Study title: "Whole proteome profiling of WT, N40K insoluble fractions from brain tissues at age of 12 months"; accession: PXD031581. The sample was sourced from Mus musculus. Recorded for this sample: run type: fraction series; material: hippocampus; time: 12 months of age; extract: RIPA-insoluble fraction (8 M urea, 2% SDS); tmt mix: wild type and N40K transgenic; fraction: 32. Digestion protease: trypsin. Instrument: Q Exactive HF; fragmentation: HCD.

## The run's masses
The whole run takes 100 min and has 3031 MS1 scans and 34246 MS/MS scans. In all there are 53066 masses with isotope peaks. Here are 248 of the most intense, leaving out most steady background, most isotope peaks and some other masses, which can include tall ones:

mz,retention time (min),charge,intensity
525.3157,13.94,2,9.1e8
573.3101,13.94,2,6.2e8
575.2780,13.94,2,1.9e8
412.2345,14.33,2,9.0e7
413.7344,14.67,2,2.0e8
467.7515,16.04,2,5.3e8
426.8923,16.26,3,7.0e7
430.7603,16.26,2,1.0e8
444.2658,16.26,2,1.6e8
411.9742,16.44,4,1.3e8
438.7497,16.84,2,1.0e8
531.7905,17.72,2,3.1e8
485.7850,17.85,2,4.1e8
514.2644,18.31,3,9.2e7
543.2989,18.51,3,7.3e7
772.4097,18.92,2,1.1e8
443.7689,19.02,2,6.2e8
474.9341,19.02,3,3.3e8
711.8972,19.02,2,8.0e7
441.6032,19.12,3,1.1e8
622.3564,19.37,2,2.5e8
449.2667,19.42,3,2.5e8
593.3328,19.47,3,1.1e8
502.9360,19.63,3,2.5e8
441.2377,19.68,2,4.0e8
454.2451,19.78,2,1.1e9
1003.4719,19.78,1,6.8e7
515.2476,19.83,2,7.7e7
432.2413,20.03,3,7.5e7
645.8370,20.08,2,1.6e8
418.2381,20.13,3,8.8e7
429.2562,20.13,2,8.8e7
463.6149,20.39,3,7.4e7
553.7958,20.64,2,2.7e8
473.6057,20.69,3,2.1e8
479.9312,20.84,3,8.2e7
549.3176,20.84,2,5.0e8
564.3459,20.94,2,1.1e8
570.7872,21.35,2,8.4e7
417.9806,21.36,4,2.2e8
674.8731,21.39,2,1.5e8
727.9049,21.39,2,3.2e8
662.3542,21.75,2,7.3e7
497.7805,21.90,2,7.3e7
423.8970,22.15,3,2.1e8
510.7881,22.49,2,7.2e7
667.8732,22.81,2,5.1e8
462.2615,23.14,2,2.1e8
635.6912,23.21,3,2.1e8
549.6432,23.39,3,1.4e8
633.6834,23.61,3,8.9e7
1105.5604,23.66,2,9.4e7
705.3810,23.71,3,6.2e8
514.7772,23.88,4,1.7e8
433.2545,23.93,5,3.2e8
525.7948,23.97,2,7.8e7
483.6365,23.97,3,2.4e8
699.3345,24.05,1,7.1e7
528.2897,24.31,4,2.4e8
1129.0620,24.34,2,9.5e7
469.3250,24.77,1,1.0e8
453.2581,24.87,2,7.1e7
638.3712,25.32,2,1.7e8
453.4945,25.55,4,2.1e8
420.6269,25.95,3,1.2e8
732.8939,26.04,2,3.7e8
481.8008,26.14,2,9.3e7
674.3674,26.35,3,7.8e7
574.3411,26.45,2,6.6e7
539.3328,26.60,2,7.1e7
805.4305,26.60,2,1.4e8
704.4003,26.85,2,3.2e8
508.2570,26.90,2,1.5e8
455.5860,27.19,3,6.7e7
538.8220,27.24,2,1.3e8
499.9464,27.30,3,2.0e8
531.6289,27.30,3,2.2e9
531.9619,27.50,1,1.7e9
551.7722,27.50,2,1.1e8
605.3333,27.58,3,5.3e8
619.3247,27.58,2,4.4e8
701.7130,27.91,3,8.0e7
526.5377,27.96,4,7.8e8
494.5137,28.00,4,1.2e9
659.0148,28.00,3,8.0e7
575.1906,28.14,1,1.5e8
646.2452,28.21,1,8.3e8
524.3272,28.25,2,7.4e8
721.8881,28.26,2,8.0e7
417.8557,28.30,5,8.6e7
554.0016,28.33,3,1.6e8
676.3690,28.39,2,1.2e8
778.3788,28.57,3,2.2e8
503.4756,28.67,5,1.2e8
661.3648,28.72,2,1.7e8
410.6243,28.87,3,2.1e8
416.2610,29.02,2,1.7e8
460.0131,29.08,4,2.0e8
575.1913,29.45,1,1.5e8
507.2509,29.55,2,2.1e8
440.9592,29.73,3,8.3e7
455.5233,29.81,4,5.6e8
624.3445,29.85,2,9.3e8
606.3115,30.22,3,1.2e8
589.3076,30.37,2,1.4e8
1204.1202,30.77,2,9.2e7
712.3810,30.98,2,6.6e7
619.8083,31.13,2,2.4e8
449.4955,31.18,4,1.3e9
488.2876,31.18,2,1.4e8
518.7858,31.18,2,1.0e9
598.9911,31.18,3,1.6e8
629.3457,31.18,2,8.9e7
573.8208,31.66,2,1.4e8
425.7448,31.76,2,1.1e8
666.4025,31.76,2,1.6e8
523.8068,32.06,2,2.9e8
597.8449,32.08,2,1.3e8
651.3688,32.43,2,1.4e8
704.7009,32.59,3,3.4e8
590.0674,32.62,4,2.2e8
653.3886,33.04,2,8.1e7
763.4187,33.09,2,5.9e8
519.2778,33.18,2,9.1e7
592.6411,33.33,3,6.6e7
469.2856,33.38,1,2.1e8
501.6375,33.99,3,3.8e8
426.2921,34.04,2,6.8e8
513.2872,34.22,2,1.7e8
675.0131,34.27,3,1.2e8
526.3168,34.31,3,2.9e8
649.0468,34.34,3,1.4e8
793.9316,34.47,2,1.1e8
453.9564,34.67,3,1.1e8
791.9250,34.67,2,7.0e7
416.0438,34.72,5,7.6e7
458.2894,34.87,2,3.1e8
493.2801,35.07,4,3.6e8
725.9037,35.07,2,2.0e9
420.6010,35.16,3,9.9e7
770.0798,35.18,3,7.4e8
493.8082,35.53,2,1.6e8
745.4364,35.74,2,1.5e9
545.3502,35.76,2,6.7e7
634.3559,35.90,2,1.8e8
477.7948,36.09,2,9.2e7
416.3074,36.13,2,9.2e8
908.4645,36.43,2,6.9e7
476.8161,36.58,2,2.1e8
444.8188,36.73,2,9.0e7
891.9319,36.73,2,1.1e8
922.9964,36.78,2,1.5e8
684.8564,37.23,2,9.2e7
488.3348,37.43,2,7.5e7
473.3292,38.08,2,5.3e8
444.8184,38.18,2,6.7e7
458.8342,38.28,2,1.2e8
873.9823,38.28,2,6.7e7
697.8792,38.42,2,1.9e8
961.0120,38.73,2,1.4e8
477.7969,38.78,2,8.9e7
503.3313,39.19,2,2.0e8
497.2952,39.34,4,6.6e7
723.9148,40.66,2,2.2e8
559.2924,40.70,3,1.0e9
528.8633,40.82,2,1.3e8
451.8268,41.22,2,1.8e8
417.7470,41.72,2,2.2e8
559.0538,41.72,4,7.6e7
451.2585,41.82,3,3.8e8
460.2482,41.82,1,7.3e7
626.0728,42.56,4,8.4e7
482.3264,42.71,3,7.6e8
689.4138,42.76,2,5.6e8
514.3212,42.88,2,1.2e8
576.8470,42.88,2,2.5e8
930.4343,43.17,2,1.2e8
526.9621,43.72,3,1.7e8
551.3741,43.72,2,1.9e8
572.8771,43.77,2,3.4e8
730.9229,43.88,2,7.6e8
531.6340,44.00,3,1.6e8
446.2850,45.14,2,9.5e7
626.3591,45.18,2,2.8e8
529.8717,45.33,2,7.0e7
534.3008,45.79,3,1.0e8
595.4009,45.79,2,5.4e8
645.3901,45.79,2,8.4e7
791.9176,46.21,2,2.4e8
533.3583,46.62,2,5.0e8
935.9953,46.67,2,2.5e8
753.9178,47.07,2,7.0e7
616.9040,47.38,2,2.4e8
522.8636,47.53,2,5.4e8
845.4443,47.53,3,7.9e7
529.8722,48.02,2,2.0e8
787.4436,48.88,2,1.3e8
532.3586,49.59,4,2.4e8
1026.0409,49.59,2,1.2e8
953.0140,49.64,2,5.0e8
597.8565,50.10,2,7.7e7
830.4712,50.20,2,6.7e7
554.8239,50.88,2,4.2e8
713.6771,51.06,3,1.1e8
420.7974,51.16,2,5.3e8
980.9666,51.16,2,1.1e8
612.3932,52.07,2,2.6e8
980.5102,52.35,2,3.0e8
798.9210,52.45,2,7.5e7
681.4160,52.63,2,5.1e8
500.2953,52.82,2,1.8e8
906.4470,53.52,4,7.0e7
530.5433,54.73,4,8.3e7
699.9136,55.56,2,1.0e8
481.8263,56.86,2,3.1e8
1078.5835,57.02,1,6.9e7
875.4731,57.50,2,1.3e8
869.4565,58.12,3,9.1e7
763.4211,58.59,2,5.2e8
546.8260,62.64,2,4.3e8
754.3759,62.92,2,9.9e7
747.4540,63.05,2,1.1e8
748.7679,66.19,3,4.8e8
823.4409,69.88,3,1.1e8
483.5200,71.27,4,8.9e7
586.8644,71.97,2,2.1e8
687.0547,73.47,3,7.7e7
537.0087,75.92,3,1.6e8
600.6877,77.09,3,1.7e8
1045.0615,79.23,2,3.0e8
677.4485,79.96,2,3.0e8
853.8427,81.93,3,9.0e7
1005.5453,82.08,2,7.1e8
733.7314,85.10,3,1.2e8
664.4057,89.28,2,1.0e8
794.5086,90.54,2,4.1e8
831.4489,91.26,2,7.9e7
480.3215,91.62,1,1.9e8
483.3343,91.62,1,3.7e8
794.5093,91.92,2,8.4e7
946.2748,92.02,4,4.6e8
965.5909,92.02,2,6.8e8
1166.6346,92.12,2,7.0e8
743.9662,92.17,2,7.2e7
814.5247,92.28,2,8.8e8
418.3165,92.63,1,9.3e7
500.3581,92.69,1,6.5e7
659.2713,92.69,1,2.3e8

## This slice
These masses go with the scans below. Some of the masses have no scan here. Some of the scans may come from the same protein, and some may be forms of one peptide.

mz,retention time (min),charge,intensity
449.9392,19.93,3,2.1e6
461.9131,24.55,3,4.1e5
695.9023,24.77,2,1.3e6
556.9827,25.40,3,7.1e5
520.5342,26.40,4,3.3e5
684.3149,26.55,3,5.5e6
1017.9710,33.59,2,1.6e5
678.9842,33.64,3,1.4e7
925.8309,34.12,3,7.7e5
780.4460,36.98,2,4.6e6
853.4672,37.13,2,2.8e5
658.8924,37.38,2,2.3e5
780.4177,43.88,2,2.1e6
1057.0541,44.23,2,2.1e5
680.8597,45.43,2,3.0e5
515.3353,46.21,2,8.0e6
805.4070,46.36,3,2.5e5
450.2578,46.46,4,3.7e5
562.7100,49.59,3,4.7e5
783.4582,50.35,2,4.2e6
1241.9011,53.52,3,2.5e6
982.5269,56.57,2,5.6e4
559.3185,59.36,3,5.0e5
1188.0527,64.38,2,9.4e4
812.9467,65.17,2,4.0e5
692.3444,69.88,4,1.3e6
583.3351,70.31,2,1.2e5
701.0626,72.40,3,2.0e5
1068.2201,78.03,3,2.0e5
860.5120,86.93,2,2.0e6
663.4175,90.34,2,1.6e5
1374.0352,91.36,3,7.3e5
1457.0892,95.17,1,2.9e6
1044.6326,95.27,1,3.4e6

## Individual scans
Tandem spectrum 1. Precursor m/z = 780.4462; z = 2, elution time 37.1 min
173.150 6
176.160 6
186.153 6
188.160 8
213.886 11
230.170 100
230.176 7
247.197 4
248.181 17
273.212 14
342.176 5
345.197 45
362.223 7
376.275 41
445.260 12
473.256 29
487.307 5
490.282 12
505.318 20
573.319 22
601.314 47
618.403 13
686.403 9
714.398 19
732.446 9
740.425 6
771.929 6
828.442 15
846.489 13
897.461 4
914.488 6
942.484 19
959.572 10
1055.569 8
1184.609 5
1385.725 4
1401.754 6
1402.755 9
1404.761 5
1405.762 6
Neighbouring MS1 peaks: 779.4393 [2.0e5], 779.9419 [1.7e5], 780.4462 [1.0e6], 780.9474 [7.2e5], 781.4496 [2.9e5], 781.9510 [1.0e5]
Fragment assignments: 376.275 [y1 +K(tmt)], 505.318 [y2 +E], 618.403 [y3 +L], 732.446 [y4 +N], 846.489 [y5 +N], 959.572 [y6 +L], 345.197 [b1 +(tmt)-D], 473.256 [b2 +Q], 601.314 [b3 +Q], 714.398 [b4 +L], 828.442 [b5 +N], 942.484 [b6 +N], 1055.569 [b7 +L], 1184.609 [b8 +E], 487.307 [y2-H2O], 445.260 [a2], 573.319 [a3], 686.403 [a4], 914.488 [a6], 771.929 [precursor-NH3++], 342.176 [internal LNN], 230.170 [cleaved tag]
What it could be:
#1 (tmt)-DQQLNNLEK(tmt): 99%

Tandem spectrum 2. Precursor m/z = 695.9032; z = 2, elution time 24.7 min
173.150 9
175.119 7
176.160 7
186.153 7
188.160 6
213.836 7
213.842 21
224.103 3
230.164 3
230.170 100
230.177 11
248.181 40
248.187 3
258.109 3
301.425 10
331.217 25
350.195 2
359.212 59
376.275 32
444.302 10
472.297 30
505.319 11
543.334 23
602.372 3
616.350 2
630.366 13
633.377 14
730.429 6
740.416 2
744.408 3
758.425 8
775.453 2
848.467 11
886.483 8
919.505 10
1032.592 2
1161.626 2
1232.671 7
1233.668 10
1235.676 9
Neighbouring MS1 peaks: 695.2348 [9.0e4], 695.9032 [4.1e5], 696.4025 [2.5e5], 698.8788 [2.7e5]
Fragment assignments: 376.275 [y1 +K(tmt)], 505.319 [y2 +E], 633.377 [y3 +Q], 848.467 [y5 +SQ], 919.505 [y6 +A], 1032.592 [y7 +L], 359.212 [b1 +(tmt)-E], 472.297 [b2 +L], 543.334 [b3 +A], 630.366 [b4 +S], 758.425 [b5 +Q], 886.483 [b6 +Q], 616.350 [y3-NH3], 744.408 [y4-NH3], 740.416 [b5-H2O], 331.217 [a1], 444.302 [a2], 602.372 [a4], 730.429 [a5], 258.109 [internal QE], 230.170 [cleaved tag]
What it could be:
#1 (tmt)-ELASQQEK(tmt): 99%

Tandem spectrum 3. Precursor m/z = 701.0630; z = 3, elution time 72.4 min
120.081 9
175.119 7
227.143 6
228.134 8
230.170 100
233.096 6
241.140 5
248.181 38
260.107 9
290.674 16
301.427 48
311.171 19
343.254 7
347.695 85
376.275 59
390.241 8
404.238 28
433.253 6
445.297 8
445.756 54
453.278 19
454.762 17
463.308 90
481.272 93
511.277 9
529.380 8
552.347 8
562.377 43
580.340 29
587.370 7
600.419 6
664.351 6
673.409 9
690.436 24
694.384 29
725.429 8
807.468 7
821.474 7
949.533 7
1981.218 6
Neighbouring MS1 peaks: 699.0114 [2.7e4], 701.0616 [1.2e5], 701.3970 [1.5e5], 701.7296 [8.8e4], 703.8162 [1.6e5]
Fragment assignments: 376.275 [y1 +K(tmt)], 463.308 [y2 +S], 562.377 [y3 +V], 690.436 [y4 +Q], 821.474 [y5 +M], 949.533 [y7 +GA], 481.272 [b3 +(tmt)-GGH], 241.140 [b3++], 580.340 [b4 +V], 290.674 [b4++], 694.384 [b5 +N], 347.695 [b5++], 807.468 [b6 +L], 404.238 [b6++], 454.762 [b7++ +T], 445.297 [y2-H2O], 673.409 [y4-NH3], 445.756 [b7-H2O++], 511.277 [b8-H2O++], 453.278 [a3], 552.347 [a4], 228.134 [internal NL], 233.096 [internal TM], 260.107 [internal MQ], 230.170 [cleaved tag]
What it could be:
#1 (tmt)-GGHVNLTMLGAMQVSK(tmt): 99%

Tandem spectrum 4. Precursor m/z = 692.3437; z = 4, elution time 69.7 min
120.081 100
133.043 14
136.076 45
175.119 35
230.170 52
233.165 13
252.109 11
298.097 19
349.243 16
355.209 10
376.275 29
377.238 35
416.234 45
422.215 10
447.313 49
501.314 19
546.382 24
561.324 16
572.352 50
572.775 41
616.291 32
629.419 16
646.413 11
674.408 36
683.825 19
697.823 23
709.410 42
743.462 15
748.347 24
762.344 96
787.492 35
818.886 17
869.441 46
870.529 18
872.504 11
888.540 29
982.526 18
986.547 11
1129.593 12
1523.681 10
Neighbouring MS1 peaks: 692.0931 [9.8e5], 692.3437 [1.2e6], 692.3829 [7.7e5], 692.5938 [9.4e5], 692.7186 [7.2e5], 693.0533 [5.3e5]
Fragment assignments: 175.119 [y1 +R], 501.314 [y4 +NVI], 572.352 [y5 +A], 709.410 [y6 +H], 355.209 [y6++], 869.441 [y7 +C(cam)], 982.526 [y8 +I], 1129.593 [y9 +F], 416.234 [b2 +(tmt)-AD], 572.775 [b8++], 616.291 [b9++ +S], 697.823 [b10++ +Y], 1523.681 [b11 +E], 762.344 [b11++], 818.886 [b12++ +I], 298.097 [internal C(cam)H], 422.215 [internal HANV], 120.081 [F immonium], 133.043 [C(cam) immonium], 136.076 [Y immonium], 230.170 [cleaved tag]
What it could be:
#1 (tmt)-ADARQEEDSYEIFIC(cam)HANVIR with an M+1 precursor: 99%

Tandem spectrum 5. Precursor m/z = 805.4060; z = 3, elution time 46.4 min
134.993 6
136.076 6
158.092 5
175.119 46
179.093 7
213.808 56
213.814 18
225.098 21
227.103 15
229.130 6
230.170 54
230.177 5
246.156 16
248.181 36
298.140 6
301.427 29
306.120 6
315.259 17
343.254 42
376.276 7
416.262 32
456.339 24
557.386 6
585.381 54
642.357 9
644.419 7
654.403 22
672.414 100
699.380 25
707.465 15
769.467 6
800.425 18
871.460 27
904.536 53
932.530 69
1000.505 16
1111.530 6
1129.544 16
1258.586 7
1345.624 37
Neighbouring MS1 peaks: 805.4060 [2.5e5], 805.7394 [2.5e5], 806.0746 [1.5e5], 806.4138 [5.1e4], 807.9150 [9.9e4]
Fragment assignments: 175.119 [y1 +R], 246.156 [y2 +A], 416.262 [y4 +AV], 642.357 [y6 +PE], 699.380 [y7 +G], 800.425 [y8 +T], 871.460 [y9 +A], 1000.505 [y10 +E], 1129.544 [y11 +E], 1258.586 [y12 +E], 1345.624 [y13 +S], 343.254 [b1 +(tmt)-L], 456.339 [b2 +L], 585.381 [b3 +E], 672.414 [b4 +S], 769.467 [b5 +P], 932.530 [b6 +Y], 158.092 [y1-NH3], 229.130 [y2-NH3], 1111.530 [y11-H2O], 654.403 [b4-H2O], 315.259 [a1], 557.386 [a3], 644.419 [a4], 904.536 [a6], 225.098 [internal HS], 227.103 [internal PE], 298.140 [internal PEA], 136.076 [Y immonium], 230.170 [cleaved tag]
What it could be:
#1 (tmt)-LLESPYHSEEEATGPEAVAR: 99%

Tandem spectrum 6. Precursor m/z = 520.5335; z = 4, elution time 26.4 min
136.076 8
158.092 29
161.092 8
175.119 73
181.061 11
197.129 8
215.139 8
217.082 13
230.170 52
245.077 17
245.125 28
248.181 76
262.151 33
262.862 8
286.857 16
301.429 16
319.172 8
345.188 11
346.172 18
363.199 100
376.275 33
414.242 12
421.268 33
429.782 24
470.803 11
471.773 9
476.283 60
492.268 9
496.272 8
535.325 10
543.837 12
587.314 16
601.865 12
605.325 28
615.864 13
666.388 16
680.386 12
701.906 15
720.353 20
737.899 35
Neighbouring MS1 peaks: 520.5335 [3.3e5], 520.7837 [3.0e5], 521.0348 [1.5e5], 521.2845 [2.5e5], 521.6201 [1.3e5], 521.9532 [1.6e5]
Fragment assignments: 175.119 [y1 +R], 262.151 [y2 +S], 363.199 [y3 +T], 476.283 [y4 +L], 605.325 [y5 +E], 720.353 [y6 +D], 429.782 [b3++ +(tmt)-K(tmt)RN(deam)], 286.857 [b3+++], 543.837 [b5++ +VE], 615.864 [b7++ +SG], 680.386 [b8++ +E], 737.899 [b9++ +D], 492.268 [b9+++], 158.092 [y1-NH3], 245.125 [y2-NH3], 345.188 [y3-H2O], 346.172 [y3-NH3], 587.314 [y5-H2O], 421.268 [b3-NH3++], 470.803 [b4-NH3++], 535.325 [b5-NH3++], 197.129 [internal LT-H2O], 215.139 [internal LT], 217.082 [internal ES], 245.077 [internal ED], 230.170 [cleaved tag]
What it could be:
#1 (tmt)-K(tmt)RN(deam)VESGEDELTSR: 90%
#2 (tmt)-K(tmt)R(cit)NVESGEDELTSR: 5%
The doubt is over which residue is modified.

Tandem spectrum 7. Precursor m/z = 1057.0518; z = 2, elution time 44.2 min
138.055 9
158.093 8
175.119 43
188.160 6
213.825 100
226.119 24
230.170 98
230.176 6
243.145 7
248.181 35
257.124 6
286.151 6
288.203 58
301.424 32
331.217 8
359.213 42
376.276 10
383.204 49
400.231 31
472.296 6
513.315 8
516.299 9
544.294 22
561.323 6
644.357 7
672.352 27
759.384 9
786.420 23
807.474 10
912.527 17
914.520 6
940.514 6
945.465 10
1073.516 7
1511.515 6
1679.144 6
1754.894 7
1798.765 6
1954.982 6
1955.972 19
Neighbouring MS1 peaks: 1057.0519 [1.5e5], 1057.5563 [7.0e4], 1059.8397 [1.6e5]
Fragment assignments: 175.119 [y1 +R], 400.231 [y3 +PQ], 513.315 [y4 +L], 912.527 [y9], 1754.894 [y16], 359.213 [b1 +(tmt)-E], 544.294 [b3 +GQ], 672.352 [b4 +Q], 759.384 [b5 +S], 945.465 [b6 +W], 1073.516 [b7 +Q], 158.093 [y1-NH3], 286.151 [y2-NH3], 383.204 [y3-NH3], 331.217 [a1], 516.299 [a3], 644.357 [a4], 257.124 [internal QGA], 230.170 [cleaved tag]
What it could be:
#1 (tmt)-EGQQSWQQGAVATLPQR: 99%

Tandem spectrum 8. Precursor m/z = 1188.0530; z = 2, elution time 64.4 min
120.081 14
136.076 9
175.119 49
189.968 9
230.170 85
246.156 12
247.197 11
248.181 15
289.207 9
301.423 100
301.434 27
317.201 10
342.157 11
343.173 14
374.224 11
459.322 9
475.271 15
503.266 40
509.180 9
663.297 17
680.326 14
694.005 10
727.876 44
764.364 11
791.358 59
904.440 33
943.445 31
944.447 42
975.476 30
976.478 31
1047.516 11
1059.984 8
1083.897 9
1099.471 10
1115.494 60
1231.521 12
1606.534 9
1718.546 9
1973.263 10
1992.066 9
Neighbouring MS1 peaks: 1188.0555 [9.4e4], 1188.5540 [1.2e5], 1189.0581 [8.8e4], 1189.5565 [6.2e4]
Fragment assignments: 175.119 [y1 +R], 246.156 [y2 +A], 943.445 [y7], 1115.494 [y9 +GD], 317.201 [b1 +(tmt)-S], 374.224 [b2 +G], 503.266 [b3 +E], 663.297 [b4 +C(cam)], 791.358 [b5 +Q], 904.440 [b6 +L], 975.476 [b7 +A], 343.173 [y3-NH3], 289.207 [a1], 475.271 [a3], 509.180 [internal YC(cam)NA], 120.081 [F immonium], 136.076 [Y immonium], 230.170 [cleaved tag], 976.478 [b7 M+1]
What it could be:
#1 (tmt)-SGEC(cam)QLAAVDGDFLYC(cam)NAR: 99%

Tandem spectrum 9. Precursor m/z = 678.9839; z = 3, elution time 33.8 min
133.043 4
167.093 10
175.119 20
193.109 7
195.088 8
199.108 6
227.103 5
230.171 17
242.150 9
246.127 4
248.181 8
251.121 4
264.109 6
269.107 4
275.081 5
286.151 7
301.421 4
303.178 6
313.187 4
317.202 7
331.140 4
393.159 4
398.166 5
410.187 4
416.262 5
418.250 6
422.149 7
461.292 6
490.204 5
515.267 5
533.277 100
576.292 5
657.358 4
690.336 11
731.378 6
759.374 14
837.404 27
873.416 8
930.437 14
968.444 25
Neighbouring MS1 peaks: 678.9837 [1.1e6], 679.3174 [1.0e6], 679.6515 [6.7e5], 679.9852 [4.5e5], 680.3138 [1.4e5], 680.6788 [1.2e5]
Fragment assignments: 175.119 [y1 +R], 303.178 [y2 +Q], 416.262 [y3 +I], 576.292 [y4 +C(cam)], 690.336 [y5 +N], 837.404 [y6 +F], 968.444 [y7 +M], 317.202 [b1 +(tmt)-S], 418.250 [b2 +T], 533.277 [b3 +D], 759.374 [b5 +PE], 873.416 [b6 +N], 930.437 [b7 +G], 286.151 [y2-NH3], 515.267 [b3-H2O], 731.378 [a5], 167.093 [internal GH-CO], 195.088 [internal GH], 199.108 [internal PE-CO], 227.103 [internal PE], 242.150 [internal IQ], 269.107 [internal HM], 275.081 [internal NC(cam)], 393.159 [internal MFN], 398.166 [internal PENG], 422.149 [internal FNC(cam)], 133.043 [C(cam) immonium], 230.171 [cleaved tag]
What it could be:
#1 (tmt)-STDPENGHMFNC(cam)IQR: 99%

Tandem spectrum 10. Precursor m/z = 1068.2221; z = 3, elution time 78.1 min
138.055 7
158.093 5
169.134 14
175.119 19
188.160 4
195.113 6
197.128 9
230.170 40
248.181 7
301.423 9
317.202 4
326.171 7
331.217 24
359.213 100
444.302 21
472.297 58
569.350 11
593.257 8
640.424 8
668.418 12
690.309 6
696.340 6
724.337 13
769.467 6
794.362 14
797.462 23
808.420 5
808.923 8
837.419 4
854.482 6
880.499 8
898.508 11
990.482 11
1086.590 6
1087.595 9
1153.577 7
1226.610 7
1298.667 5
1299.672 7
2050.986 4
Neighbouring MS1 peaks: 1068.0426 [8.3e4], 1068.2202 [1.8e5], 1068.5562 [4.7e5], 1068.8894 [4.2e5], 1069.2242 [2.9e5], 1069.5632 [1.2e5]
Fragment assignments: 175.119 [y1 +R], 794.362 [y7], 990.482 [y9 +PV], 808.420 [y15++], 359.213 [b1 +(tmt)-E], 472.297 [b2 +L], 569.350 [b3 +P], 668.418 [b4 +V], 797.462 [b5 +E], 898.508 [b6 +T], 158.093 [y1-NH3], 1226.610 [y11-NH3], 880.499 [b6-H2O], 331.217 [a1], 444.302 [a2], 640.424 [a4], 769.467 [a5], 169.134 [internal PV-CO], 195.113 [internal PP], 197.128 [internal PV], 326.171 [internal PVE], 593.257 [internal PPGPED], 230.170 [cleaved tag], 808.923 [y15++ M+1]
What it could be:
#1 (tmt)-ELPVETPPPGPEDSLATPRPVPGAC(cam)FSR: 90%

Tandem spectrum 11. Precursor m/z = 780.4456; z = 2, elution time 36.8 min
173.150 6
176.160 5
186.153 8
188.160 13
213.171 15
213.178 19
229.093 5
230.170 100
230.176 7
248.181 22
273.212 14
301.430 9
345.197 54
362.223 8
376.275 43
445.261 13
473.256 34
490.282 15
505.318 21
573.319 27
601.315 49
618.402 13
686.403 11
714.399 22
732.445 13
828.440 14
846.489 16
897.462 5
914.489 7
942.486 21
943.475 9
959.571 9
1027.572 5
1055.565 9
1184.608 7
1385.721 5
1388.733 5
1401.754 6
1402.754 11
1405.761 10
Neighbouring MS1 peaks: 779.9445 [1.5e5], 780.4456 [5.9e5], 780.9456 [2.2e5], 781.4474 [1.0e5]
Same precursor as scan 1 and at about the same time. The peaks in common include scan 1's b7, b8, y1, y2, y3, y4, y5 and y6.
Fragment assignments: 376.275 [y1 +K(tmt)], 505.318 [y2 +E], 618.402 [y3 +L], 732.445 [y4 +N], 846.489 [y5 +N], 959.571 [y6 +L], 345.197 [b1 +(tmt)-D], 473.256 [b2 +Q], 601.315 [b3 +Q], 714.399 [b4 +L], 828.440 [b5 +N], 942.486 [b6 +N], 1055.565 [b7 +L], 1184.608 [b8 +E], 445.261 [a2], 573.319 [a3], 686.403 [a4], 914.489 [a6], 1027.572 [a7], 229.093 [internal NN], 230.170 [cleaved tag]
What it could be:
#1 (tmt)-DQQLNNLEK(tmt): 99%

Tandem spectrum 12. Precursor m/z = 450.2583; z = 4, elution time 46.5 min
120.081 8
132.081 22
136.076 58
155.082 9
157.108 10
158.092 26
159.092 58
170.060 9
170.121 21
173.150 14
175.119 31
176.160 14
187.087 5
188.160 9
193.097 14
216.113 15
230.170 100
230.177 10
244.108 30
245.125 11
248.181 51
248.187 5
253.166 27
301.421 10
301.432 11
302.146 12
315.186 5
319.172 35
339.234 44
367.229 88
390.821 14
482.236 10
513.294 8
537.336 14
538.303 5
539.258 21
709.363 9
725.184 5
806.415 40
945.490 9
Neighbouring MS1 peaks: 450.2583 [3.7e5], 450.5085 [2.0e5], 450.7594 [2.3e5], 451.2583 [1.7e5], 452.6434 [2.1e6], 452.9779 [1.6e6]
Fragment assignments: 175.119 [y1 +R], 319.172 [y3 +GS], 482.236 [y4 +Y], 539.258 [y5 +G], 709.363 [y7 +GL], 806.415 [y8 +P], 538.303 [y10++ +IR], 367.229 [b1 +(tmt)-H], 537.336 [b3 +LG], 157.108 [y1-H2O], 158.092 [y1-NH3], 245.125 [y2-NH3], 302.146 [y3-NH3], 945.490 [y9-NH3], 339.234 [a1], 155.082 [internal PG], 216.113 [internal GW-CO], 244.108 [internal GW], 513.294 [internal GWIR], 136.076 [Y immonium], 159.092 [W immonium], 230.170 [cleaved tag]
What it could be:
#1 (tmt)-HLGWIRPGLGYGSR: 99%

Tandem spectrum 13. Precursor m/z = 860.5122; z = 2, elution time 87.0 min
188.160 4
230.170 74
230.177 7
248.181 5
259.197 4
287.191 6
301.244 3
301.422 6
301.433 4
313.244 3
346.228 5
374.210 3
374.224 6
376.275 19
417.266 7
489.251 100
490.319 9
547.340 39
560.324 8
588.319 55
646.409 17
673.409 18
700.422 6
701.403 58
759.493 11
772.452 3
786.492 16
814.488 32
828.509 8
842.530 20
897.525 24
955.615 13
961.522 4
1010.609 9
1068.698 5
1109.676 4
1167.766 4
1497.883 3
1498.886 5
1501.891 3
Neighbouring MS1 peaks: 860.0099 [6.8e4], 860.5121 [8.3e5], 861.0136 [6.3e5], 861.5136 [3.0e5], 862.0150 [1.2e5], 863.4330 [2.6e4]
Fragment assignments: 376.275 [y1 +K(tmt)], 490.319 [y2 +N], 547.340 [y3 +G], 646.409 [y4 +V], 759.493 [y5 +L], 287.191 [b1 +(tmt)-G], 374.224 [b2 +S], 489.251 [b3 +D], 588.319 [b4 +V], 701.403 [b5 +I], 814.488 [b6 +I], 961.522 [b7 +M(ox)], 842.530 [y6-CH4SO], 955.615 [y7-CH4SO], 1068.698 [y8-CH4SO], 1167.766 [y9-CH4SO], 897.525 [b7-CH4SO], 1010.609 [b8-CH4SO], 1109.676 [b9-CH4SO], 259.197 [a1], 346.228 [a2], 560.324 [a4], 673.409 [a5], 786.492 [a6], 828.509 [precursor-CH4SO++], 374.210 [internal IIM(ox)], 230.170 [cleaved tag]
What it could be:
#1 (tmt)-GSDVIIM(ox)LVGNK(tmt): 99%

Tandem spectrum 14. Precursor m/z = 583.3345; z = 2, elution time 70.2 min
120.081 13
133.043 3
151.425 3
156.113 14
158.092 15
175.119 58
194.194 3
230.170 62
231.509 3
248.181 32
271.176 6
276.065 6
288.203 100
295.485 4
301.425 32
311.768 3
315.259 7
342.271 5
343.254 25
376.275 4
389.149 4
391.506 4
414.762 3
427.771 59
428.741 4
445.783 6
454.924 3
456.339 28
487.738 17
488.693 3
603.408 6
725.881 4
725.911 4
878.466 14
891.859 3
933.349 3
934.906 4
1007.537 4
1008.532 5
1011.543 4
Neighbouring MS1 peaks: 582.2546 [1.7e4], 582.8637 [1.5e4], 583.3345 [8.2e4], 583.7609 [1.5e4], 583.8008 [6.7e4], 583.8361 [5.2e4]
Fragment assignments: 175.119 [y1 +R], 288.203 [y2 +L], 343.254 [b1 +(tmt)-I], 456.339 [b2 +L], 603.408 [b3 +F], 878.466 [b5 +C(cam)D], 158.092 [y1-NH3], 271.176 [y2-NH3], 315.259 [a1], 276.065 [internal C(cam)D], 389.149 [internal C(cam)DL], 120.081 [F immonium], 133.043 [C(cam) immonium], 230.170 [cleaved tag]
What it could be:
#1 (tmt)-ILFC(cam)DLR: 60%

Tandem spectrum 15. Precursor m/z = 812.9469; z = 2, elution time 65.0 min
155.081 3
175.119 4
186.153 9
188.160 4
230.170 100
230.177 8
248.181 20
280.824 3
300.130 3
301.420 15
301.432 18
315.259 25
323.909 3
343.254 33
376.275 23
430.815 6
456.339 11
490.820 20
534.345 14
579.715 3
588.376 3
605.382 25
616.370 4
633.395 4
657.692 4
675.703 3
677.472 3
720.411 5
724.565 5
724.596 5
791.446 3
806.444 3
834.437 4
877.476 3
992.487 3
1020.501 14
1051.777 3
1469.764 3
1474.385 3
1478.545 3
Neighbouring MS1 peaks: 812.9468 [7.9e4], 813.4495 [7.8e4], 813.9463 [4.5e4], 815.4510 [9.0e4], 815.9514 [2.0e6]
Fragment assignments: no ion series assigned
What it could be: no confident match

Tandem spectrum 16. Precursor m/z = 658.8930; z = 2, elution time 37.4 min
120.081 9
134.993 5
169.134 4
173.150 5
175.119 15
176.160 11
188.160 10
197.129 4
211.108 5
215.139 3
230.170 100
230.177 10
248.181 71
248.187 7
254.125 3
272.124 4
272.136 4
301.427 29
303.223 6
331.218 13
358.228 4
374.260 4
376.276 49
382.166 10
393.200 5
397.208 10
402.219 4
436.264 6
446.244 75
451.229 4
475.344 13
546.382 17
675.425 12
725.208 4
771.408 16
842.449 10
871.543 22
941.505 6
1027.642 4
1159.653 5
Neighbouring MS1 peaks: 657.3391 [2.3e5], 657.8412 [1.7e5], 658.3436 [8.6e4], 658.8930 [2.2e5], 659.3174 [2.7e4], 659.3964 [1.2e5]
Fragment assignments: 376.276 [y1 +K(tmt)], 475.344 [y2 +V], 546.382 [y3 +A], 675.425 [y4 +E], 871.543 [y6 +PV], 331.218 [b1 +(tmt)-T], 446.244 [b2 +D], 771.408 [b5 +PVE], 842.449 [b6 +A], 941.505 [b7 +V], 303.223 [a1], 397.208 [internal PVEA], 230.170 [cleaved tag]
What it could be:
#1 (tmt)-TDPVEAVK(tmt): 99%

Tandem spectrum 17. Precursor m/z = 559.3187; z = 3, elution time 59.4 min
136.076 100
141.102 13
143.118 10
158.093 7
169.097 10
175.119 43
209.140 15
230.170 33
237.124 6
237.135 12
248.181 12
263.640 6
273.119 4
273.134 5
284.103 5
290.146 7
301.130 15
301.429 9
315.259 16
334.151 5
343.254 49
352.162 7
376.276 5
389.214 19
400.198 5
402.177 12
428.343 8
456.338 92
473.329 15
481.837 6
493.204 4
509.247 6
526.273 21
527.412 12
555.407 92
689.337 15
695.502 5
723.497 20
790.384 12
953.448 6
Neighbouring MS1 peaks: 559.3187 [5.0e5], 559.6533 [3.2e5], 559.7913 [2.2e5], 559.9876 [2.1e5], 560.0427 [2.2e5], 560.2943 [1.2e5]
Fragment assignments: 175.119 [y1 +R], 290.146 [y2 +D], 389.214 [y3 +V], 526.273 [y4 +H], 263.640 [y4++], 689.337 [y5 +Y], 790.384 [y6 +T], 953.448 [y7 +Y], 343.254 [b1 +(tmt)-L], 456.338 [b2 +L], 555.407 [b3 +V], 723.497 [b5 +PA], 158.093 [y1-NH3], 273.119 [y2-NH3], 509.247 [y4-NH3], 315.259 [a1], 428.343 [a2], 527.412 [a3], 695.502 [a5], 141.102 [internal PA-CO], 169.097 [internal PA], 209.140 [internal HV-CO], 237.135 [internal HV], 273.134 [internal YH-CO], 301.130 [internal YH], 352.162 [internal HVD], 400.198 [internal YHV], 402.177 [internal TYH], 136.076 [Y immonium], 230.170 [cleaved tag]
What it could be:
#1 (tmt)-LLVPAYTYHVDR: 99%

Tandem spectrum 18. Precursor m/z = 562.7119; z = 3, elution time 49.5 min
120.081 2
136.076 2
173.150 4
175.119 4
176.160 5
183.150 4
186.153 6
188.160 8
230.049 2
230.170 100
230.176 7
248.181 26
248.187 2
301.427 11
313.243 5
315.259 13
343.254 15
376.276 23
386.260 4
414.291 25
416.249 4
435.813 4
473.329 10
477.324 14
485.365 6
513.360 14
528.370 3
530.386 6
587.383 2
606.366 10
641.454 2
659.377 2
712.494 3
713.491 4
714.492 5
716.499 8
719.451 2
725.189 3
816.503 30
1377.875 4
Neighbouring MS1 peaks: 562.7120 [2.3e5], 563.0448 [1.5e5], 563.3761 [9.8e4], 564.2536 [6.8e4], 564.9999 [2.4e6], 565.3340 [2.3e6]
Fragment assignments: 376.276 [y1 +K(tmt)], 477.324 [y2 +T], 606.366 [y3 +E], 719.451 [y4 +I], 816.503 [y5 +P], 587.383 [y6++ +K(tmt)], 343.254 [b1 +(tmt)-L], 414.291 [b2 +A], 513.360 [b3 +V], 435.813 [b4++ +K(tmt)], 315.259 [a1], 485.365 [a3], 528.370 [internal AVK(tmt)], 230.170 [cleaved tag]
What it could be:
#1 (tmt)-LAVK(tmt)PIETK(tmt): 99%

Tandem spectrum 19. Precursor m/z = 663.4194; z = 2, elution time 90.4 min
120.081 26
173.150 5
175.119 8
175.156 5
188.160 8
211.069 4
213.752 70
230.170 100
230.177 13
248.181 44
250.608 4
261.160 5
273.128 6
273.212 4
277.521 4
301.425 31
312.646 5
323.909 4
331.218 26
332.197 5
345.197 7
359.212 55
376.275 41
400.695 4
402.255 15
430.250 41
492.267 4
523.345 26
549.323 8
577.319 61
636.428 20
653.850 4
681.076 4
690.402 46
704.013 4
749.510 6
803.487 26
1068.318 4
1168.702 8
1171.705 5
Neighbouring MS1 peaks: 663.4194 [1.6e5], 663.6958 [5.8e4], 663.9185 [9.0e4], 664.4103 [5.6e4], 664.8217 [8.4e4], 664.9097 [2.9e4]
Fragment assignments: 376.275 [y1 +K(tmt)], 523.345 [y2 +F], 636.428 [y3 +L], 749.510 [y4 +L], 359.212 [b1 +(tmt)-E], 430.250 [b2 +A], 577.319 [b3 +F], 690.402 [b4 +L], 803.487 [b5 +L], 331.218 [a1], 402.255 [a2], 549.323 [a3], 261.160 [internal FL], 332.197 [internal AFL], 120.081 [F immonium], 230.170 [cleaved tag]
What it could be:
#1 (tmt)-EAFLLFK(tmt): 99%

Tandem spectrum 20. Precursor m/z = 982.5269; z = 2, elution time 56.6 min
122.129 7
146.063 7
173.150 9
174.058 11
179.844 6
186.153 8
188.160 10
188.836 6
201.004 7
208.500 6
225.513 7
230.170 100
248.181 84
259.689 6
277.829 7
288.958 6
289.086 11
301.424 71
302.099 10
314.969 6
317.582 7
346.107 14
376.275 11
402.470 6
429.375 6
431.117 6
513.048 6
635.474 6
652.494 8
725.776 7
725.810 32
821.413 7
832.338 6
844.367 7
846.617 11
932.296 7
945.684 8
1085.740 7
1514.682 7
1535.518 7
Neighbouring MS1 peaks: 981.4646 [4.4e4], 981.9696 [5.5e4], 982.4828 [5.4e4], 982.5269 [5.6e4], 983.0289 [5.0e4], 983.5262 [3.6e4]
Fragment assignments: 376.275 [y1 +K(tmt)], 846.617 [y3 +IK(tmt)], 945.684 [y4 +V], 174.058 [b1 +(ac)-M], 289.086 [b2 +D], 346.107 [b3 +G], 146.063 [a1], 230.170 [cleaved tag]
What it could be:
#1 (ac)-MDGEDDSNLVIK(tmt)K(tmt): 85%

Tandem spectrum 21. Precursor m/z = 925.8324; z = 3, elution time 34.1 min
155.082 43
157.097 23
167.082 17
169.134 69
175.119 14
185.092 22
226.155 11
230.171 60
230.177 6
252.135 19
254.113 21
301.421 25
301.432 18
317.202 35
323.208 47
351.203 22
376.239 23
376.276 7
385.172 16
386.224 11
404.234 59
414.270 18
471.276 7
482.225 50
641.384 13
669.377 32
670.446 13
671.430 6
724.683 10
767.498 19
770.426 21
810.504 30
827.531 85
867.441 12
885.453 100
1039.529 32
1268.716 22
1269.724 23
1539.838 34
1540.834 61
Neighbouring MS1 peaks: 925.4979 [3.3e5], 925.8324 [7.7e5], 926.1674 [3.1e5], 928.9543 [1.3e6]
Fragment assignments: 175.119 [y1 +R], 827.531 [y5], 414.270 [y5++], 1268.716 [y9], 1539.838 [y12 +PSS], 317.202 [b1 +(tmt)-S], 404.234 [b2 +S], 669.377 [b5 +PPA], 770.426 [b6 +T], 885.453 [b7 +D], 1039.529 [b9 +PG], 810.504 [y5-NH3], 386.224 [b2-H2O], 867.441 [b7-H2O], 376.239 [a2], 641.384 [a5], 155.082 [internal PG], 157.097 [internal SP-CO], 167.082 [internal SP-H2O], 185.092 [internal SP], 252.135 [internal PGP], 351.203 [internal PGPV], 385.172 [internal PATD], 482.225 [internal PPATD], 230.171 [cleaved tag], 1269.724 [y9 M+1], 1540.834 [y12 M+1]
What it could be:
#1 (tmt)-SSPPATDPGPVPSSPSQEPPTK(tmt)R with an M+1 precursor: 90%

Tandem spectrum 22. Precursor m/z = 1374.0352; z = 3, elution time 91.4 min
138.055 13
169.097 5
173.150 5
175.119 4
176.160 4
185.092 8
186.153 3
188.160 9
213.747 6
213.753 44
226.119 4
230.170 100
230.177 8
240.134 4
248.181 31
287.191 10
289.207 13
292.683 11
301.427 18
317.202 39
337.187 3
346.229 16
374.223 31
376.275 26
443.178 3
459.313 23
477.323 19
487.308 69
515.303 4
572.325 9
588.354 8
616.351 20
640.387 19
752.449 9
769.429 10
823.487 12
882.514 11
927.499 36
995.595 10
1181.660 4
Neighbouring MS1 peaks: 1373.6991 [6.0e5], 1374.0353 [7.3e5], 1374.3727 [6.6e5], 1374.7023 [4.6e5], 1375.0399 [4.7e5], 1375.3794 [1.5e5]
Fragment assignments: 376.275 [y1 +K(tmt)], 477.323 [y2 +T], 640.387 [y3 +Y], 769.429 [y4 +E], 882.514 [y5 +L], 995.595 [y6 +I], 1181.660 [y8 +GE], 317.202 [b1 +(tmt)-S], 515.303 [b3 +PT], 616.351 [b4 +T], 927.499 [b7 +PVD], 459.313 [y2-H2O], 289.207 [a1], 487.308 [a3], 588.354 [a4], 185.092 [internal SP], 443.178 [internal PSEE], 230.170 [cleaved tag]
What it could be:
#1 (tmt)-SPTTPVDPERQWNLTSPSEETLNEGEILEYTK(tmt) with an M+1 precursor: 80%

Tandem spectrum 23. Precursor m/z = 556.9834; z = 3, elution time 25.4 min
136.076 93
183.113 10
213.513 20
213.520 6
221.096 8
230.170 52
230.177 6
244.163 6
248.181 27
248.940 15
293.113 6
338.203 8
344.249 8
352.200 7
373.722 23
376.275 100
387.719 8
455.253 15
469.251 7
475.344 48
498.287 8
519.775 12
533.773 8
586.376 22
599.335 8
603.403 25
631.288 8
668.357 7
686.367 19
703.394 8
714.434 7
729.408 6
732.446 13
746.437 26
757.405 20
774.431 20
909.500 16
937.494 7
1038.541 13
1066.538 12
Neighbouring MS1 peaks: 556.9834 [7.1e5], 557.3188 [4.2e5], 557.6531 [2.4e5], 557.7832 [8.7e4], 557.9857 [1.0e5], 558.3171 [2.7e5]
Fragment assignments: 376.275 [y1 +K(tmt)], 475.344 [y2 +V], 603.403 [y3 +Q], 732.446 [y4 +E], 703.394 [b4], 352.200 [b4++], 774.431 [b5 +A], 387.719 [b5++], 937.494 [b6 +Y], 469.251 [b6++], 1066.538 [b7 +E], 533.773 [b7++], 586.376 [y3-NH3], 714.434 [y4-H2O], 498.287 [b2-NH3], 599.335 [b3-NH3], 686.367 [b4-NH3], 757.405 [b5-NH3], 746.437 [a5], 909.500 [a6], 1038.541 [a7], 293.113 [internal YE], 136.076 [Y immonium], 230.170 [cleaved tag]
What it could be:
#1 (tmt)-RETSAYEQVK(tmt): 99%

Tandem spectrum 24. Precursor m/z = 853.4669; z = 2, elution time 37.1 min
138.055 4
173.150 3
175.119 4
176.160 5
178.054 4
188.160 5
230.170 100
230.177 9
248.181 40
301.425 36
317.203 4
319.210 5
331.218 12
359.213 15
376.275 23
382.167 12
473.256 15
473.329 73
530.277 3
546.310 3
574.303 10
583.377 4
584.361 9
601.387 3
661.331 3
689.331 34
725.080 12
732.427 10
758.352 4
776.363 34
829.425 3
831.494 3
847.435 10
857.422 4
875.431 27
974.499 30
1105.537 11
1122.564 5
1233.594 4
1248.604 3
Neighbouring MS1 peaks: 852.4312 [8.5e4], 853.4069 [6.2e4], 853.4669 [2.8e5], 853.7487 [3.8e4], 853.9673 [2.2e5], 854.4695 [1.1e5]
Fragment assignments: 376.275 [y1 +K(tmt)], 473.329 [y2 +P], 601.387 [y3 +Q], 732.427 [y4 +M], 831.494 [y5 +V], 359.213 [b1 +(tmt)-E], 473.256 [b2 +N], 574.303 [b3 +T], 689.331 [b4 +D], 776.363 [b5 +S], 875.431 [b6 +V], 974.499 [b7 +V], 1105.537 [b8 +M], 1233.594 [b9 +Q], 583.377 [y3-H2O], 584.361 [y3-NH3], 758.352 [b5-H2O], 857.422 [b6-H2O], 331.218 [a1], 546.310 [a3], 661.331 [a4], 847.435 [a6], 230.170 [cleaved tag]
What it could be:
#1 (tmt)-ENTDSVVMQPK(tmt): 99%

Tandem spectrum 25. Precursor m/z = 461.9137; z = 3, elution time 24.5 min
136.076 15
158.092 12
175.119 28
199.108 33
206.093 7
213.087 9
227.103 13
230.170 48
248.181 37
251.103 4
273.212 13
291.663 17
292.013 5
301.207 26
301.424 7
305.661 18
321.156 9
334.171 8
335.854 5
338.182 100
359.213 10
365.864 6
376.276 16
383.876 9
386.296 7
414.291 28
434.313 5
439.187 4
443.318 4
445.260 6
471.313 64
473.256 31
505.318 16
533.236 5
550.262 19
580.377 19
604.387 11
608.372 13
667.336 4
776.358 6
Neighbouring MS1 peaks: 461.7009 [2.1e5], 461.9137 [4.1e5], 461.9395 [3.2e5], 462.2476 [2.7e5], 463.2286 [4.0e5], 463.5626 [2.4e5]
Fragment assignments: 175.119 [y1 +R], 338.182 [y2 +Y], 550.262 [y4 +PD], 776.358 [y6 +PE], 301.207 [b1 +(tmt)-A], 414.291 [b2 +L], 471.313 [b3 +G], 608.372 [b4 +H], 158.092 [y1-NH3], 321.156 [y2-NH3], 533.236 [y4-NH3], 273.212 [a1], 386.296 [a2], 443.318 [a3], 580.377 [a4], 199.108 [internal PE-CO], 213.087 [internal PD], 227.103 [internal PE], 136.076 [Y immonium], 230.170 [cleaved tag]
What it could be:
#1 (tmt)-ALGHPEPDYR: 99%

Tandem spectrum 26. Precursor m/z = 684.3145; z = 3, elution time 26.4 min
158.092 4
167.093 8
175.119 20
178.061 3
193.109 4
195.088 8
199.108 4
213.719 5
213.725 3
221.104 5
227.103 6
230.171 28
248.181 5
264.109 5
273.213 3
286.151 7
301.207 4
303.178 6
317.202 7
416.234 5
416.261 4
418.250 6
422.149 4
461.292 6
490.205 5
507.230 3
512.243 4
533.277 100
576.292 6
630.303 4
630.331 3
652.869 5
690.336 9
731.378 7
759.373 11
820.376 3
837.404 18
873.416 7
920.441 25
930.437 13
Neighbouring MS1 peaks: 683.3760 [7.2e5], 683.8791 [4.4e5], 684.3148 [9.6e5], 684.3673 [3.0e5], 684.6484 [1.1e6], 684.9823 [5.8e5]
Against scan 9, the neutral mass is about 15.99 Da heavier. Recurring here: that scan's b6, b7, y1, y2, y3, y4, y5 and y6.
Fragment assignments: 175.119 [y1 +R], 303.178 [y2 +Q], 416.261 [y3 +I], 576.292 [y4 +C(cam)], 690.336 [y5 +N], 837.404 [y6 +F], 317.202 [b1 +(tmt)-S], 418.250 [b2 +T], 533.277 [b3 +D], 630.331 [b4 +P], 759.373 [b5 +E], 873.416 [b6 +N], 930.437 [b7 +G], 158.092 [y1-NH3], 286.151 [y2-NH3], 820.376 [y6-NH3], 920.441 [y7-CH4SO], 731.378 [a5], 167.093 [internal GH-CO], 195.088 [internal GH], 199.108 [internal PE-CO], 227.103 [internal PE], 422.149 [internal FNC(cam)], 230.171 [cleaved tag]
What it could be:
#1 (tmt)-STDPENGHM(ox)FNC(cam)IQR: 90%
#2 (tmt)-STDPENGH(ox)MFNC(cam)IQR: 5%
The doubt is over which residue is modified.

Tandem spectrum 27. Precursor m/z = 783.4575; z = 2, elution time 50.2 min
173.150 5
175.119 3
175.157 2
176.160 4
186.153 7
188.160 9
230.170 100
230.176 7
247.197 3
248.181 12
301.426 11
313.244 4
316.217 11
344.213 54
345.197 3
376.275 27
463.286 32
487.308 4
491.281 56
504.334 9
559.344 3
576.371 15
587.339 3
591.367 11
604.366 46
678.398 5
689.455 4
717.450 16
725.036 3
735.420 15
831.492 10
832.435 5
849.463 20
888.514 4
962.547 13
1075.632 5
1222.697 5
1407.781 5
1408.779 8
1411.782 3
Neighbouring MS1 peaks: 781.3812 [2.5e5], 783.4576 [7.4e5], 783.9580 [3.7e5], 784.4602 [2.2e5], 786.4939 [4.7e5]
Fragment assignments: 376.275 [y1 +K(tmt)], 504.334 [y2 +Q], 591.367 [y3 +S], 678.398 [y4 +S], 735.420 [y5 +G], 849.463 [y6 +N], 962.547 [y7 +L], 1075.632 [y8 +L], 1222.697 [y9 +F], 344.213 [b1 +(tmt)-N], 491.281 [b2 +F], 604.366 [b3 +L], 717.450 [b4 +L], 831.492 [b5 +N], 888.514 [b6 +G], 487.308 [y2-NH3], 832.435 [y6-NH3], 587.339 [b3-NH3], 316.217 [a1], 463.286 [a2], 576.371 [a3], 689.455 [a4], 230.170 [cleaved tag]
What it could be:
#1 (tmt)-NFLLNGSSQK(tmt): 99%

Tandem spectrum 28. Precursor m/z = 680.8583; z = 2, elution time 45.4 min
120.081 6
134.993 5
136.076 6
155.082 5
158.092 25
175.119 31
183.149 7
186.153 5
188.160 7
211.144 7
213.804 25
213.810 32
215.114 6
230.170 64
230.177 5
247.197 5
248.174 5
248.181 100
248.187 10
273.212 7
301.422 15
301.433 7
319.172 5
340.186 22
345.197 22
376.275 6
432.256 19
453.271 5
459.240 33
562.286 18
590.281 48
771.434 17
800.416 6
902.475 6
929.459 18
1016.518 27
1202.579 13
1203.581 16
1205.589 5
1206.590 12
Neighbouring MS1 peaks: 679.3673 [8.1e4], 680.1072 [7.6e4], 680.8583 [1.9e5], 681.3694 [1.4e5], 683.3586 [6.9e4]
Fragment assignments: 175.119 [y1 +R], 319.172 [y3 +SG], 432.256 [y4 +L], 771.434 [y7 +PLE], 902.475 [y8 +M], 1016.518 [y9 +N], 345.197 [b1 +(tmt)-D], 459.240 [b2 +N], 590.281 [b3 +M], 800.416 [b5 +PL], 929.459 [b6 +E], 158.092 [y1-NH3], 215.114 [y2-NH3], 562.286 [a3], 183.149 [internal PL-CO], 211.144 [internal PL], 340.186 [internal PLE], 453.271 [internal PLEL], 230.170 [cleaved tag]
What it could be:
#1 (tmt)-DNMPLELSGR: 99%

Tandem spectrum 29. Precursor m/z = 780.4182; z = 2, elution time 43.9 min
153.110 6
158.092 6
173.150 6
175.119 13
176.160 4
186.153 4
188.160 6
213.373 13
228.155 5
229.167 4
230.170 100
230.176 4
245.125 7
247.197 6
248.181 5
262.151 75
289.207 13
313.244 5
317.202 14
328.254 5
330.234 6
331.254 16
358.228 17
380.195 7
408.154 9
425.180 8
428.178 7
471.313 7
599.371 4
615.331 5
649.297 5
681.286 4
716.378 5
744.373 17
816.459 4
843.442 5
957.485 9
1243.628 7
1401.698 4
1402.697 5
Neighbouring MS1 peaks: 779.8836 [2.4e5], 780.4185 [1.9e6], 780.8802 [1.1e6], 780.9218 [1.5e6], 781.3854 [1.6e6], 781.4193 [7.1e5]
Fragment assignments: 175.119 [y1 +R], 262.151 [y2 +S], 816.459 [y7], 1243.628 [y11], 317.202 [b1 +(tmt)-S], 615.331 [b4 +PSN], 744.373 [b5 +E], 843.442 [b6 +V], 957.485 [b7 +N], 158.092 [y1-NH3], 245.125 [y2-NH3], 289.207 [a1], 716.378 [a5], 428.178 [internal PSNE], 230.170 [cleaved tag]
What it could be:
#1 (tmt)-SPSNEVNLLDSR: 99%

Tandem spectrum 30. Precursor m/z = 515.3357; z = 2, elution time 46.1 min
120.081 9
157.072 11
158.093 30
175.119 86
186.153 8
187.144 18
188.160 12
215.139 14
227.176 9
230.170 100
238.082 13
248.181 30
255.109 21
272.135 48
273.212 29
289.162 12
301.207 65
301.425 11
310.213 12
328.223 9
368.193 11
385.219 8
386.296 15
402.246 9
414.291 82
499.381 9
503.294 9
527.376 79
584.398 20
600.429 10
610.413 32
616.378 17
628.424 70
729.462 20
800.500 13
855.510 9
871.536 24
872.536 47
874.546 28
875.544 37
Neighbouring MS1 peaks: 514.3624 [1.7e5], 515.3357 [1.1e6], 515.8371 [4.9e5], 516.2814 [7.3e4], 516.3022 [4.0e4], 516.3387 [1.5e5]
Fragment assignments: 175.119 [y1 +R], 289.162 [y2 +N], 402.246 [y3 +L], 503.294 [y4 +T], 616.378 [y5 +L], 729.462 [y6 +L], 301.207 [b1 +(tmt)-A], 414.291 [b2 +L], 527.376 [b3 +L], 628.424 [b4 +T], 158.093 [y1-NH3], 272.135 [y2-NH3], 385.219 [y3-NH3], 610.413 [b4-H2O], 273.212 [a1], 386.296 [a2], 499.381 [a3], 600.429 [a4], 187.144 [internal LT-CO], 215.139 [internal LT], 227.176 [internal LL], 310.213 [internal LLT-H2O], 328.223 [internal LLT], 230.170 [cleaved tag]
What it could be:
#1 (tmt)-ALLTLNR: 99%

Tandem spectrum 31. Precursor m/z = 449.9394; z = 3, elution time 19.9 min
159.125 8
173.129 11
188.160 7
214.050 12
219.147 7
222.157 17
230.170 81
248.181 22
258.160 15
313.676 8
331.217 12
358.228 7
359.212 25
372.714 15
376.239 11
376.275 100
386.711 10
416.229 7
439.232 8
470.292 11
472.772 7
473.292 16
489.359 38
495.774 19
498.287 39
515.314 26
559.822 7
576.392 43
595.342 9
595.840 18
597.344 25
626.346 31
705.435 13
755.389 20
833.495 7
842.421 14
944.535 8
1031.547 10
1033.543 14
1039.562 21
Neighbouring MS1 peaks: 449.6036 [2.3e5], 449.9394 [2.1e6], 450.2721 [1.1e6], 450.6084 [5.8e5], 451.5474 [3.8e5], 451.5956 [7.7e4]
Fragment assignments: 376.275 [y1 +K(tmt)], 489.359 [y2 +L], 576.392 [y3 +S], 705.435 [y4 +E], 833.495 [y5 +Q], 359.212 [b1 +(tmt)-E], 515.314 [b2 +R], 258.160 [b2++], 386.711 [b4++ +QE], 498.287 [b2-NH3], 626.346 [b3-NH3], 313.676 [b3-NH3++], 755.389 [b4-NH3], 842.421 [b5-NH3], 331.217 [a1], 230.170 [cleaved tag]
What it could be:
#1 (tmt)-ERQESLK(tmt): 95%

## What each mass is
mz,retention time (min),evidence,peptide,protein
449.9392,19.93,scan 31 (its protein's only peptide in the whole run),(tmt)-ERQESLK(tmt),Nes (rests on one peptide)
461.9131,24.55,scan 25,(tmt)-ALGHPEPDYR,Dscam
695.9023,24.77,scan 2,(tmt)-ELASQQEK(tmt),Sdccag8
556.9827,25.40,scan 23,(tmt)-RETSAYEQVK(tmt),Sdccag8
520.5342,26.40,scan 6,(tmt)-K(tmt)RN(deam)VESGEDELTSR (site uncertain),Pgam5
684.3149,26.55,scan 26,(tmt)-STDPENGHM(ox)FNC(cam)IQR (site uncertain),Mgst3
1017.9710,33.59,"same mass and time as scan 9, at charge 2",(tmt)-STDPENGHMFNC(cam)IQR,Mgst3
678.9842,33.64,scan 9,(tmt)-STDPENGHMFNC(cam)IQR,Mgst3
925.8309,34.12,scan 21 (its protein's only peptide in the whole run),(tmt)-SSPPATDPGPVPSSPSQEPPTK(tmt)R with an M+1 precursor,Ubxn1 (rests on one peptide)
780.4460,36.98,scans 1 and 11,(tmt)-DQQLNNLEK(tmt),Kcnj16
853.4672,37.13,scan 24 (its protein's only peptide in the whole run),(tmt)-ENTDSVVMQPK(tmt),Cebpz (rests on one peptide)
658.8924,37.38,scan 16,(tmt)-TDPVEAVK(tmt),Oxct1
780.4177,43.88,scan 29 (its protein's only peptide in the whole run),(tmt)-SPSNEVNLLDSR,receptor protein-tyrosine kinase (Q8C276) (rests on one peptide)
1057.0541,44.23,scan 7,(tmt)-EGQQSWQQGAVATLPQR,Dscam
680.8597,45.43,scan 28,(tmt)-DNMPLELSGR,Dscam
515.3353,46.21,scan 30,(tmt)-ALLTLNR,Kcnj16
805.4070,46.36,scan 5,(tmt)-LLESPYHSEEEATGPEAVAR,Selenoo
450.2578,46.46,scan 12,(tmt)-HLGWIRPGLGYGSR,Mgst3
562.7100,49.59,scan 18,(tmt)-LAVK(tmt)PIETK(tmt),Psme3ip1
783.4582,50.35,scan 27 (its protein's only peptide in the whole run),(tmt)-NFLLNGSSQK(tmt),Tmem132b (rests on one peptide)
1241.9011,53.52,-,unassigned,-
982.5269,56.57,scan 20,(ac)-MDGEDDSNLVIK(tmt)K(tmt),Psme3ip1
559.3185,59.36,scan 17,(tmt)-LLVPAYTYHVDR,Neu4
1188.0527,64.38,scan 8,(tmt)-SGEC(cam)QLAAVDGDFLYC(cam)NAR,Neu4
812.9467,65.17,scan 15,unassigned,-
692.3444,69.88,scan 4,(tmt)-ADARQEEDSYEIFIC(cam)HANVIR with an M+1 precursor,Pgam5
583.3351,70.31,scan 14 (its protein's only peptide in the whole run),(tmt)-ILFC(cam)DLR (uncertain),"Rgp1, if the peptide is right (rests on one peptide)"
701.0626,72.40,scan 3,(tmt)-GGHVNLTMLGAMQVSK(tmt),Oxct1
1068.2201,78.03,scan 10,(tmt)-ELPVETPPPGPEDSLATPRPVPGAC(cam)FSR,Selenoo
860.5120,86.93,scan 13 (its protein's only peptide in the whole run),(tmt)-GSDVIIM(ox)LVGNK(tmt),Rab6a (or a close relative) (rests on one peptide)
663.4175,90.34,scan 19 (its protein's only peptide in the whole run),(tmt)-EAFLLFK(tmt),Kiaa0319 (rests on one peptide)
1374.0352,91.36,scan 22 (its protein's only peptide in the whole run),(tmt)-SPTTPVDPERQWNLTSPSEETLNEGEILEYTK(tmt) with an M+1 precursor (uncertain),"Camsap2, if the peptide is right (rests on one peptide)"
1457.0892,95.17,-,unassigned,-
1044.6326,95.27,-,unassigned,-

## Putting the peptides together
- Scans 1, 11 and 30: 2 peptides of Inward rectifier potassium channel 16 (Kcnj16, Q9Z307). These scans cover residues 348-356 and 406-412 of its 419 residues.
- Scans 2 and 23: 2 peptides of Serologically defined colon cancer antigen 8 homolog (Sdccag8, Q80UF4). These scans cover residues 336-345 and 382-389 of its 717 residues.
- Scans 3 and 16: 2 peptides of Succinyl-CoA:3-ketoacid coenzyme A transferase 1, mitochondrial (Oxct1, Q9D0K2). These scans cover residues 44-51 and 391-406 of its 520 residues.
- Scans 4 and 6: 2 peptides of Serine/threonine-protein phosphatase PGAM5, mitochondrial (Pgam5, Q8BX10). These scans cover residues 74-87 and 214-234 of its 288 residues.
- Scans 5 and 10: 2 peptides of Protein adenylyltransferase SelO, mitochondrial (Selenoo, Q9DBC0). These scans cover residues 58-85 and 623-642 of its 667 residues.
- Scans 7, 25 and 28: 3 peptides of Cell adhesion molecule DSCAM (Dscam, Q9ERC8). These scans cover residues 248-257, 261-270 and 1959-1975 of its 2013 residues.
- Scans 8 and 17: 2 peptides of Sialidase-4 (Neu4, Q8BZL1). These scans cover residues 172-183 and 220-238 of its 478 residues.
- Scans 9, 12 and 26: 2 peptides of Glutathione S-transferase 3, mitochondrial (Mgst3, Q9CPU4). These scans cover residues 45-59 and 136-149 of its 153 residues.
- Scans 18 and 20: 2 peptides of PSME3-interacting protein (Psme3ip1, Q91WE2). These scans cover residues 1-13 and 135-143 of its 254 residues.